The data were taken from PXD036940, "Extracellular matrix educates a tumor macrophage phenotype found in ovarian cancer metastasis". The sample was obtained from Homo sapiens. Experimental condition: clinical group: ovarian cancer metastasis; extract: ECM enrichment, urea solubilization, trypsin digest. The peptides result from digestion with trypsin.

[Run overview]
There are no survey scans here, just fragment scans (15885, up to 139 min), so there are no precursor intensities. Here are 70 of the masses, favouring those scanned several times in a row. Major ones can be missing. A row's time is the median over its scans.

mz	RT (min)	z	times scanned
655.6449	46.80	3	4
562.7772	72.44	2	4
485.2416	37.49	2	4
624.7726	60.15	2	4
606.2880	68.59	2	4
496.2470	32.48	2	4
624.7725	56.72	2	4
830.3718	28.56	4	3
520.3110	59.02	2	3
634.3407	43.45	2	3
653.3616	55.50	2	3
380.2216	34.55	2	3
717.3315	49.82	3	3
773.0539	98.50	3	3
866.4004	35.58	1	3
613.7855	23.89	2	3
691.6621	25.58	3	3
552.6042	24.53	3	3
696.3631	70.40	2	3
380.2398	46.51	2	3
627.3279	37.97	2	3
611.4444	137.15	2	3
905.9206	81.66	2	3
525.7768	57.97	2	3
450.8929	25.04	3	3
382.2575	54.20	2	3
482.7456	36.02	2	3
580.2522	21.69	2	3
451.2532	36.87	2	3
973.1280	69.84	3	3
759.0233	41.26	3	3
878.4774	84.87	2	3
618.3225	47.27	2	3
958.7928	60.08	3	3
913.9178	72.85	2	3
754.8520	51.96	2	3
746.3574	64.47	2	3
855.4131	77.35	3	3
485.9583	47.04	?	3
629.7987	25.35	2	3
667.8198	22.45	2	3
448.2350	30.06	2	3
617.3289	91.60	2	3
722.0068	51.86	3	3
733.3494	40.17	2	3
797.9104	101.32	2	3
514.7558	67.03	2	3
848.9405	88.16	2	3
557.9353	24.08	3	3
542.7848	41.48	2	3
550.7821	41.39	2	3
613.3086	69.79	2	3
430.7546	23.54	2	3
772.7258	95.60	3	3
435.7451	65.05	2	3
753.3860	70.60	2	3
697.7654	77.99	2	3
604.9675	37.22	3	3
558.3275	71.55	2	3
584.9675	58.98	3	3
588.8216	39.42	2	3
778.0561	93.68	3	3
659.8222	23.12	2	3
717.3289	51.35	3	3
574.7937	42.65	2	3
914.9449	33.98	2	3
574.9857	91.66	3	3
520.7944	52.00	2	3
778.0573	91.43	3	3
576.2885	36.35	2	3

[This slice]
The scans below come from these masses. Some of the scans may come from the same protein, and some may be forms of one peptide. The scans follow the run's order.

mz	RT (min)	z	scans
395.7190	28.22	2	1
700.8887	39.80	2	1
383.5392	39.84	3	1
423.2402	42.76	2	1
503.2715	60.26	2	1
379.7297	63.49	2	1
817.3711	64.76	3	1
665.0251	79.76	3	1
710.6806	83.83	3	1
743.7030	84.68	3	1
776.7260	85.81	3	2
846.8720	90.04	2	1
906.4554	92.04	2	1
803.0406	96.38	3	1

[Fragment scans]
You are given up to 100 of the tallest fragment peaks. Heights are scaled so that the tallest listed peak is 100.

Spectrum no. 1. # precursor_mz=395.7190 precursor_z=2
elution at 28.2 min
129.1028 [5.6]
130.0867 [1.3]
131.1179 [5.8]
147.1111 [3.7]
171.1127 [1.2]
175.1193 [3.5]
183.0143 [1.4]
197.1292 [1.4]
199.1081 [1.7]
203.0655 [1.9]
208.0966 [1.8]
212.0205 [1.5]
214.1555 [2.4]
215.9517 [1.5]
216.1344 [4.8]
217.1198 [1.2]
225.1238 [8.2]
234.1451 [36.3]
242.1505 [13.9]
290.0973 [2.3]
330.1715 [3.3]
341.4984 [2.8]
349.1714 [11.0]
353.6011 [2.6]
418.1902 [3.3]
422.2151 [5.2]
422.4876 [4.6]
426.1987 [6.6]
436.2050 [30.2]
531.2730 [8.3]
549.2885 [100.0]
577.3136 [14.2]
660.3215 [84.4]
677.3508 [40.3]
Ions assigned: y1+ = 147.1111 | y2+ = 234.1451 | y3+ = 349.1714 | y4+ = 436.2050 | y5+ = 549.2885 | y6+ = 677.3508 | b2+ = 242.1505 | y1-H2O+ = 129.1028 | y1-NH3+ = 130.0867 | y2-H2O+ = 216.1344 | y2-NH3+ = 217.1198 | y4-H2O+ = 418.1902 | y5-H2O+ = 531.2730 | y6-NH3+ = 660.3215 | y6-H2O++ = 330.1715 | b2-NH3+ = 225.1238 | a2+ = 214.1555 | SD internal = 203.0655 | SDS internal = 290.0973
Hits:
1. IQLSDSK | 0.99
From: Myosin-11 (MYH11, P35749)

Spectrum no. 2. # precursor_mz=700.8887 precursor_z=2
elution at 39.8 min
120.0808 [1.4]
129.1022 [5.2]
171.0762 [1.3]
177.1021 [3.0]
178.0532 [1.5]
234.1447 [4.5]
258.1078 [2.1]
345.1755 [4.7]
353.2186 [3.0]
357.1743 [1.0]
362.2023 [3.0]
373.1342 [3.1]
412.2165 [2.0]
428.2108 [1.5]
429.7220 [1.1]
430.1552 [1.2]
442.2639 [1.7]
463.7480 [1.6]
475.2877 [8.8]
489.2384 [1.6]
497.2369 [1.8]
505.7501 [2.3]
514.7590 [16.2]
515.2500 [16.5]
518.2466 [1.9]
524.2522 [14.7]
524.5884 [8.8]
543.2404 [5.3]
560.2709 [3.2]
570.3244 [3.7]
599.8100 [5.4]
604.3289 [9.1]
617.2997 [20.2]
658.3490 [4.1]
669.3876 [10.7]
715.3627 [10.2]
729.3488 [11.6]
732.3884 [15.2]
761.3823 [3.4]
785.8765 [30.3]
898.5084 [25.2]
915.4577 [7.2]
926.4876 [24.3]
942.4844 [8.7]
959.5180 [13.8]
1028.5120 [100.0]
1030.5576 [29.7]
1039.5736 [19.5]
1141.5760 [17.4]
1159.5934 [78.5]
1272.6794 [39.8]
Ions assigned: y2+ = 234.1447 | y3+ = 362.2023 | y4+ = 475.2877 | y5+ = 604.3289 | y6+ = 732.3884 | y8+ = 959.5180 | y9+ = 1030.5576 | y10+ = 1159.5934 | y11+ = 1272.6794 | b4+ = 442.2639 | b5+ = 570.3244 | b6+ = 669.3876 | b8+ = 926.4876 | b8++ = 463.7480 | b9+ = 1039.5736 | y1-H2O+ = 129.1022 | y3-NH3+ = 345.1755 | y6-NH3+ = 715.3627 | y8-NH3+ = 942.4844 | y10-H2O+ = 1141.5760 | b3-H2O+ = 353.2186 | QE internal = 258.1078 | VQE internal = 357.1743 | EAQV internal = 428.2108
Hits:
1. KLEAQVQELQSK | 0.99
From: Myosin-11 (MYH11, P35749)

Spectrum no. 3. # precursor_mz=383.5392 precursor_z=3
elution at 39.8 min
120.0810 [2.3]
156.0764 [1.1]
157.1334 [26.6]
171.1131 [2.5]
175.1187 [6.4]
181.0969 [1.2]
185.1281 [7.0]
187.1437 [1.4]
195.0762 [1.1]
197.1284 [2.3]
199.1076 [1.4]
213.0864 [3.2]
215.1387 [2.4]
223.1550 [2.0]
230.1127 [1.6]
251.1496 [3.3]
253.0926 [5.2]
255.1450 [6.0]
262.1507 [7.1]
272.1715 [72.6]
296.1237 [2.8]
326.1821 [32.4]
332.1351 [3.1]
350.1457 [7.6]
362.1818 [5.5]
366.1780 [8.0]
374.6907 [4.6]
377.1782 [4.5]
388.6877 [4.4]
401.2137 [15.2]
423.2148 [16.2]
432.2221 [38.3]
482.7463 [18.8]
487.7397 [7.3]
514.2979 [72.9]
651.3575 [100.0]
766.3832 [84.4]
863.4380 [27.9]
Ions assigned: y1+ = 175.1187 | y2+ = 272.1715 | y3+ = 401.2137 | y4+ = 514.2979 | y5+ = 651.3575 | y5++ = 326.1821 | y6+ = 766.3832 | y7+ = 863.4380 | y7++ = 432.2221 | y8++ = 482.7463 | b2+ = 185.1281 | y2-NH3+ = 255.1450 | y6-H2O++ = 374.6907 | y7-H2O++ = 423.2148 | a2+ = 157.1334 | TP-CO internal = 171.1131 | TP-H2O internal = 181.0969 | IT-CO internal = 187.1437 | IT-H2O internal = 197.1284 | TP internal = 199.1076 | PD internal = 213.0864 | IT internal = 215.1387 | HL-CO internal = 223.1550 | HL internal = 251.1496 | DH internal = 253.0926 | PDH internal = 350.1457 | DHL internal = 366.1780
Hits:
1. AITPDHLEPR | 0.99
From: Collagen alpha-1(VI) chain (COL6A1, P12109)

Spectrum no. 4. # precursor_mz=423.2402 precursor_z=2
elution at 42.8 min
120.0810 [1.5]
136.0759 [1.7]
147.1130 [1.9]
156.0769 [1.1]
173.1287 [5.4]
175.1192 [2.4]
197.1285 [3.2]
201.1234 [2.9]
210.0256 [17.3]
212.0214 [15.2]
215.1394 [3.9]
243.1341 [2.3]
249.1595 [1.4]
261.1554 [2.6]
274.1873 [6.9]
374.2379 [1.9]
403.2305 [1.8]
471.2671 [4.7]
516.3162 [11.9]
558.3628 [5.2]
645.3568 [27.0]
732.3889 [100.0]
Ions assigned: y1+ = 175.1192 | y2+ = 274.1873 | y3+ = 403.2305 | y4+ = 516.3162 | y5+ = 645.3568 | y6+ = 732.3889 | b2+ = 201.1234 | a2+ = 173.1287 | EL-CO internal = 215.1394 | EL internal = 243.1341
Hits:
1. ISELEVR | 0.99
From: Myosin-11 (MYH11, P35749)

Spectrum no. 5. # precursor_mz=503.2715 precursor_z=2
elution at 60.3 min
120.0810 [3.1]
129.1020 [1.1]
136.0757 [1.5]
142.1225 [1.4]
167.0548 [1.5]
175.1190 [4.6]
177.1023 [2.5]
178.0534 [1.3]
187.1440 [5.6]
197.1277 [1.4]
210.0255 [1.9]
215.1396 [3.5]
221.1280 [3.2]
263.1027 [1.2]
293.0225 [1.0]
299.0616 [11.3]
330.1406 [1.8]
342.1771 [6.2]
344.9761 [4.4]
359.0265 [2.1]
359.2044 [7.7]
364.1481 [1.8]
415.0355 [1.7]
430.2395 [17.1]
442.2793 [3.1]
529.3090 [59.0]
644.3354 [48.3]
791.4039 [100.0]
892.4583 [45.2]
Ions assigned: y1+ = 175.1190 | y3+ = 359.2044 | y4+ = 430.2395 | y5+ = 529.3090 | y6+ = 644.3354 | y7+ = 791.4039 | y8+ = 892.4583 | b2+ = 215.1396 | y3-NH3+ = 342.1771 | b2-H2O+ = 197.1277 | a2+ = 187.1440 | FD internal = 263.1027 | TFD internal = 364.1481 | F immonium = 120.0810
Hits:
1. ITFDVAPSR | 0.99
From: BOS complex subunit NOMO1 (NOMO1, Q15155) (or a close relative)

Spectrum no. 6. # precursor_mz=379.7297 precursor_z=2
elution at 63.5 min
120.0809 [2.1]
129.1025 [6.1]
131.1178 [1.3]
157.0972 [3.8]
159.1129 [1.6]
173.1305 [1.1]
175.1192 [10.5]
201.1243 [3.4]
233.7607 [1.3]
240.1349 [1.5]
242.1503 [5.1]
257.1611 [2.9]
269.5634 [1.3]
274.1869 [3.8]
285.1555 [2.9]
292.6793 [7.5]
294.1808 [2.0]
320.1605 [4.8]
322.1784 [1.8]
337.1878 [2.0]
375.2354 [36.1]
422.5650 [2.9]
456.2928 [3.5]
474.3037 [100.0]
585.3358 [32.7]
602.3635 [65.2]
Ions assigned: y1+ = 175.1192 | y3+ = 375.2354 | y4+ = 474.3037 | y5+ = 602.3635 | b2+ = 157.0972 | b3+ = 285.1555 | y4-H2O+ = 456.2928 | y5-NH3+ = 585.3358 | y5-H2O++ = 292.6793 | a2+ = 129.1025 | a3+ = 257.1611 | SL-CO internal = 173.1305 | SL internal = 201.1243
Hits:
1. GVQVSLR | 0.95
From: BOS complex subunit NOMO1 (NOMO1, Q15155) (or a close relative)

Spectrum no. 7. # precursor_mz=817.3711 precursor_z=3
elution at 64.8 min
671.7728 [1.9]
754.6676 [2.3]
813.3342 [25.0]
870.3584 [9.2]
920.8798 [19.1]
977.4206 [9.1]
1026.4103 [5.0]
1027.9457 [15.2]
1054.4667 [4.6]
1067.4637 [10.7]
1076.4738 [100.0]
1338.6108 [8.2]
Ions assigned: y8+ = 1026.4103 | y10++ = 671.7728 | y13++ = 813.3342 | y14++ = 870.3584 | y15++ = 920.8798 | y16++ = 977.4206 | y17++ = 1027.9457 | y18++ = 1076.4738 | y18-H2O++ = 1067.4637
Hits:
1. GLQPTLTNPGEC[Carbamidomethyl]RPN[Deamidated]FTC[Carbamidomethyl]AC[Carbamidomethyl]R | 0.80
2. another sequence or form | 0.20
From: von Willebrand factor (VWF, P04275), if the peptide is right

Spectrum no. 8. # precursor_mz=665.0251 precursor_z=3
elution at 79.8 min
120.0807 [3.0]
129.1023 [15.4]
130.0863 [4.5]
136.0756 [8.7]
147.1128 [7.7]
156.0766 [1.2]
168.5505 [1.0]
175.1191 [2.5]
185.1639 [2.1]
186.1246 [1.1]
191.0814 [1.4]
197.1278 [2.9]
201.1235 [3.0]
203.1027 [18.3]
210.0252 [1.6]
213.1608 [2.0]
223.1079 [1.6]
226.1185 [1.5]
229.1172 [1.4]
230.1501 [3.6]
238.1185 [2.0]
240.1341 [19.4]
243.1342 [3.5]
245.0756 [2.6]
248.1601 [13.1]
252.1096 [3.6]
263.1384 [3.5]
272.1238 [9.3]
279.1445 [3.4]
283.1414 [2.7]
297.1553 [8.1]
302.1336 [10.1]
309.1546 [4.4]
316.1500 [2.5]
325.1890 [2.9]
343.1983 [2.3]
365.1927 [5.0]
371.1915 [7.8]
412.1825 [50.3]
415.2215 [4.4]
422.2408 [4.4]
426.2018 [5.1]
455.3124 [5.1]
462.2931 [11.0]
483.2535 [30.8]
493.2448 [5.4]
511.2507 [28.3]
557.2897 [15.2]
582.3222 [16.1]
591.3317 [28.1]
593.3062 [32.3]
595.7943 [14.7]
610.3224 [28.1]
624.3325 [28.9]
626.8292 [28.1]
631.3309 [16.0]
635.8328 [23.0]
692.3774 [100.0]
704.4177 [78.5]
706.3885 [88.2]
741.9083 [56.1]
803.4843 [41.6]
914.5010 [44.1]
Ions assigned: y1+ = 147.1128 | y2+ = 248.1601 | y4+ = 462.2931 | y5+ = 591.3317 | y6+ = 704.4177 | y7+ = 803.4843 | y11++ = 635.8328 | y12++ = 692.3774 | y13++ = 741.9083 | b2+ = 240.1341 | b3+ = 297.1553 | b4+ = 412.1825 | b5+ = 511.2507 | b6+ = 610.3224 | b11++ = 595.7943 | y1-H2O+ = 129.1023 | y1-NH3+ = 130.0863 | y2-H2O+ = 230.1501 | y11-H2O++ = 626.8292 | b2-NH3+ = 223.1079 | b3-H2O+ = 279.1445 | b5-H2O+ = 493.2448 | a5+ = 483.2535 | a6+ = 582.3222 | VL-CO internal = 185.1639 | KG internal = 186.1246 | VL internal = 213.1608 | IE internal = 243.1342 | GDV internal = 272.1238 | GDVV internal = 371.1915
Hits:
1. [Gln->pyro-Glu]-QKGDVVLQSDHVIETLTK | 0.99
From: Unconventional myosin-Ic (MYO1C, O00159)

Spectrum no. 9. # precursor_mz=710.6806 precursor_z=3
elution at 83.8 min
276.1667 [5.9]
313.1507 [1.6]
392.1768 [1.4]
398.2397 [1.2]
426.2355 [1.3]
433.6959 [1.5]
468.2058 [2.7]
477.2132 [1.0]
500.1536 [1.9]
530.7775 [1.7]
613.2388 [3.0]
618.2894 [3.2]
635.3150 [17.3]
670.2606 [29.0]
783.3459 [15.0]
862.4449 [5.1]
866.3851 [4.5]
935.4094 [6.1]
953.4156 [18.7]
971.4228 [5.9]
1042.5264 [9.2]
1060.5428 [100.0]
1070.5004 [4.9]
Ions assigned: y2+ = 276.1667 | y5+ = 635.3150 | y7+ = 862.4449 | y9+ = 1060.5428 | y9++ = 530.7775 | b4+ = 500.1536 | b5+ = 613.2388 | b6+ = 670.2606 | b7+ = 783.3459 | b7++ = 392.1768 | b9+ = 971.4228 | b10+ = 1070.5004 | y5-NH3+ = 618.2894 | y9-H2O+ = 1042.5264 | b8-H2O+ = 866.3851 | b8-H2O++ = 433.6959 | b9-H2O+ = 953.4156 | b9-H2O++ = 477.2132 | PTN internal = 313.1507 | PTNI internal = 426.2355
Hits:
1. HC[Carbamidomethyl]SDLGLTSVPTNIPFDTR | 0.99
From: Asporin (ASPN, Q9BXN1)

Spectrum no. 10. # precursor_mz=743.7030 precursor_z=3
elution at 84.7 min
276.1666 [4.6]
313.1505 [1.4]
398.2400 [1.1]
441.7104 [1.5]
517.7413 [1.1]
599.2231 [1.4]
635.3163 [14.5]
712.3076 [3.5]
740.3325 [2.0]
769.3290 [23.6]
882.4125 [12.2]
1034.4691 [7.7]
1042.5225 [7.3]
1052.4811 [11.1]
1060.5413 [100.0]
Against scan 9, this peptide measures about 99.07 Da heavier. Shared peaks include scan 9's y2+, y5+ and y9+. Shifted by that mass, divided by the ion's charge: that scan's b4+ to 599.2231 (b5+ here), b5+ to 712.3076 (b6+ here), b6+ to 769.3290 (b7+ here), b7+ to 882.4125 (b8+ here), b7++ to 441.7104 (b8++ here).
Ions assigned: y2+ = 276.1666 | y5+ = 635.3163 | y9+ = 1060.5413 | b5+ = 599.2231 | b6+ = 712.3076 | b7+ = 769.3290 | b8+ = 882.4125 | b8++ = 441.7104 | y9-H2O+ = 1042.5225 | b10-H2O+ = 1052.4811 | PTN internal = 313.1505
Hits:
1. VHC[Carbamidomethyl]SDLGLTSVPTNIPFDTR | 0.90
From: Asporin (ASPN, Q9BXN1)

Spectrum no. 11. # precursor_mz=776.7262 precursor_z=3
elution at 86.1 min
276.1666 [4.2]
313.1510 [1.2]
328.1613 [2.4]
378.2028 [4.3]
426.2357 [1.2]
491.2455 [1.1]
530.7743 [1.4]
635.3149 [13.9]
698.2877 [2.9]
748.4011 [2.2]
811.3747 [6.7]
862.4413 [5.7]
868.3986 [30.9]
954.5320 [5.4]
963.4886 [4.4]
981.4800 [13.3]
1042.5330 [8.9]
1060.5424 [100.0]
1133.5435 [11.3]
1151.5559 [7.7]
Against scan 10, the neutral mass is about 99.07 Da heavier. Shared peaks include that scan's y2+, y5+ and y9+. Moved by the same mass, divided by the ion's charge: that scan's b5+ to 698.2877 (b6+ here), b6+ to 811.3747 (b7+ here), b7+ to 868.3986 (b8+ here), b8+ to 981.4800 (b9+ here), b8++ to 491.2455 (b9++ here).
Ions assigned: y2+ = 276.1666 | y5+ = 635.3149 | y6+ = 748.4011 | y7+ = 862.4413 | y8+ = 963.4886 | y9+ = 1060.5424 | y9++ = 530.7743 | b6+ = 698.2877 | b7+ = 811.3747 | b8+ = 868.3986 | b9+ = 981.4800 | b9++ = 491.2455 | y9-H2O+ = 1042.5330 | b11-H2O+ = 1151.5559 | PTN internal = 313.1510 | PTNI internal = 426.2357
Hits:
1. VVHC[Carbamidomethyl]SDLGLTSVPTNIPFDTR | 0.99
From: Asporin (ASPN, Q9BXN1)

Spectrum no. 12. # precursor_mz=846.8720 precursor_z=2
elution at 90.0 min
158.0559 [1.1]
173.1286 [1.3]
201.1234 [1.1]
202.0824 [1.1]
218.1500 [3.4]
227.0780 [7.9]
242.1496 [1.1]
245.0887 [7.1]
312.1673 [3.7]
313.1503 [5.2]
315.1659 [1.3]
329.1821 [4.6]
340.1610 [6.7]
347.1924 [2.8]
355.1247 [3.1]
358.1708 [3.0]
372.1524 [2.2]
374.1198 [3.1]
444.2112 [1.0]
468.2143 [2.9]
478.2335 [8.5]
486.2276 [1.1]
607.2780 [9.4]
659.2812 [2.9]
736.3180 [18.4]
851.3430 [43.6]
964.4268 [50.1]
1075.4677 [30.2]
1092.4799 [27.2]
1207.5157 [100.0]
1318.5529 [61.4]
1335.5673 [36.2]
Ions assigned: y2+ = 218.1500 | y3+ = 347.1924 | y4+ = 478.2335 | y5+ = 607.2780 | y6+ = 736.3180 | y7+ = 851.3430 | y8+ = 964.4268 | y9+ = 1092.4799 | y10+ = 1207.5157 | y11+ = 1335.5673 | b1+ = 158.0559 | b2+ = 245.0887 | b3+ = 358.1708 | b4+ = 486.2276 | y2-NH3+ = 201.1234 | y3-H2O+ = 329.1821 | y9-NH3+ = 1075.4677 | y11-NH3+ = 1318.5529 | y11-H2O++ = 659.2812 | b2-H2O+ = 227.0780 | b3-H2O+ = 340.1610 | b4-H2O+ = 468.2143 | LQ internal = 242.1496 | QDQ internal = 372.1524 | DEE internal = 374.1198 | SLQD internal = 444.2112
Hits:
1. [Carbamyl]-NSLQDQLDEEMEAK | 0.85
2. another sequence or form | 0.15
From: Myosin-11 (MYH11, P35749)

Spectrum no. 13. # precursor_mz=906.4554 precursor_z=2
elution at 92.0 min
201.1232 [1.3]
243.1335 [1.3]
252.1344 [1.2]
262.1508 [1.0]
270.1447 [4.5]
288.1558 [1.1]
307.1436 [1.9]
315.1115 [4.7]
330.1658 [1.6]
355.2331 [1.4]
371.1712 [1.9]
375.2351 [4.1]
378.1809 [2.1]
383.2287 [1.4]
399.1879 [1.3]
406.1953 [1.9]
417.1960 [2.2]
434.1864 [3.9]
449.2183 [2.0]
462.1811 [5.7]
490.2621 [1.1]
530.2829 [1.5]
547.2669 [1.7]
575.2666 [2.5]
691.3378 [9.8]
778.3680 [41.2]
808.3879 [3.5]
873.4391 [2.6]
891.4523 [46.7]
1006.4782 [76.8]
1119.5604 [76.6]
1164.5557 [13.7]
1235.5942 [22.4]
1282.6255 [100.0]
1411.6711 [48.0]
Ions assigned: y2+ = 262.1508 | y3+ = 375.2351 | y4+ = 490.2621 | y6+ = 691.3378 | y7+ = 778.3680 | y8+ = 891.4523 | y9+ = 1006.4782 | y10+ = 1119.5604 | y11+ = 1282.6255 | y12+ = 1411.6711 | b2+ = 201.1232 | b3+ = 288.1558 | b5+ = 530.2829 | y8-H2O+ = 873.4391 | b3-H2O+ = 270.1447 | b4-H2O+ = 383.2287 | LE internal = 243.1335 | SLE internal = 330.1658 | LEY internal = 406.1953 | SSLE internal = 417.1960
Hits:
1. LSSLEYLDLSSNN[Deamidated]LSR | 0.95
From: Podocan (PODN, Q7Z5L7)

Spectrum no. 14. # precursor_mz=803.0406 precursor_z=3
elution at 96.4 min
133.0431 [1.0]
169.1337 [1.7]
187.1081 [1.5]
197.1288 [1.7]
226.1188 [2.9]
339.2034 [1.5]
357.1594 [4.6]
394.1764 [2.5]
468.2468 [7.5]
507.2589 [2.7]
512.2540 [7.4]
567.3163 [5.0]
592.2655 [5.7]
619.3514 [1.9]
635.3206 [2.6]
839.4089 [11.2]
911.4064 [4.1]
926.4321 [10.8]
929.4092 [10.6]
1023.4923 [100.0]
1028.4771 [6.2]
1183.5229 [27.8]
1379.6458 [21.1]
Ions assigned: y3+ = 394.1764 | y4+ = 507.2589 | y5+ = 635.3206 | y7+ = 839.4089 | y8+ = 926.4321 | y9+ = 1023.4923 | y9++ = 512.2540 | y10+ = 1183.5229 | y10++ = 592.2655 | y12+ = 1379.6458 | b8+ = 929.4092 | b9+ = 1028.4771 | a2+ = 187.1081 | VP-CO internal = 169.1337 | VP internal = 197.1288 | PQ internal = 226.1188 | PQL internal = 339.2034 | PVC[Carbamidomethyl] internal = 357.1594 | PQLE internal = 468.2468 | PQLEV internal = 567.3163 | C(cam) immonium = 133.0431
Hits:
1. N[Deamidated]VSC[Carbamidomethyl]PQLEVPVC[Carbamidomethyl]PSGFQLSC[Carbamidomethyl]K | 0.65
2. NVSC[Carbamidomethyl]PQ[Deamidated]LEVPVC[Carbamidomethyl]PSGFQLSC[Carbamidomethyl]K | 0.20
3. another sequence or form | 0.15
Positional isomers that this scan does not fully resolve.
From: von Willebrand factor (VWF, P04275)

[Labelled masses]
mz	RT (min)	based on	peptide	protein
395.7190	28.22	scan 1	IQLSDSK	MYH11
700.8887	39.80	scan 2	KLEAQVQELQSK	MYH11
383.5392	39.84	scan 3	AITPDHLEPR	COL6A1
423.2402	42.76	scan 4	ISELEVR	MYH11
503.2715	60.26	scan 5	ITFDVAPSR	NOMO1 (or a close relative)
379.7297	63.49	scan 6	GVQVSLR	NOMO1 (or a close relative)
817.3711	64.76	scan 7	GLQPTLTNPGEC[Carbamidomethyl]RPN[Deamidated]FTC[Carbamidomethyl]AC[Carbamidomethyl]R (uncertain)	VWF, if the peptide is right
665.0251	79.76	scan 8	[Gln->pyro-Glu]-QKGDVVLQSDHVIETLTK	MYO1C
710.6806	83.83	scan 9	HC[Carbamidomethyl]SDLGLTSVPTNIPFDTR	ASPN
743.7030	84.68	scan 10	VHC[Carbamidomethyl]SDLGLTSVPTNIPFDTR	ASPN
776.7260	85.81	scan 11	VVHC[Carbamidomethyl]SDLGLTSVPTNIPFDTR	ASPN
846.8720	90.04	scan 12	[Carbamyl]-NSLQDQLDEEMEAK	MYH11
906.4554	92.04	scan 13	LSSLEYLDLSSNN[Deamidated]LSR	PODN
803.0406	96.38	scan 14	N[Deamidated]VSC[Carbamidomethyl]PQLEVPVC[Carbamidomethyl]PSGFQLSC[Carbamidomethyl]K (site uncertain)	VWF

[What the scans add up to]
- Scans 1, 2, 4 and 12: 4 peptides of Myosin-11 (MYH11, P35749). These scans cover residues 1036-1042, 1256-1267, 1346-1359 and 1371-1377 of its 1972 residues.
- Scans 5 and 6: 2 peptides of BOS complex subunit NOMO1 (NOMO1, Q15155). These scans cover residues 146-152 and 300-308 of its 1222 residues. Each could also come from a close relative.
- Scans 9, 10 and 11: 3 peptides of Asporin (ASPN, Q9BXN1). These scans cover residues 85-105 of its 380 residues.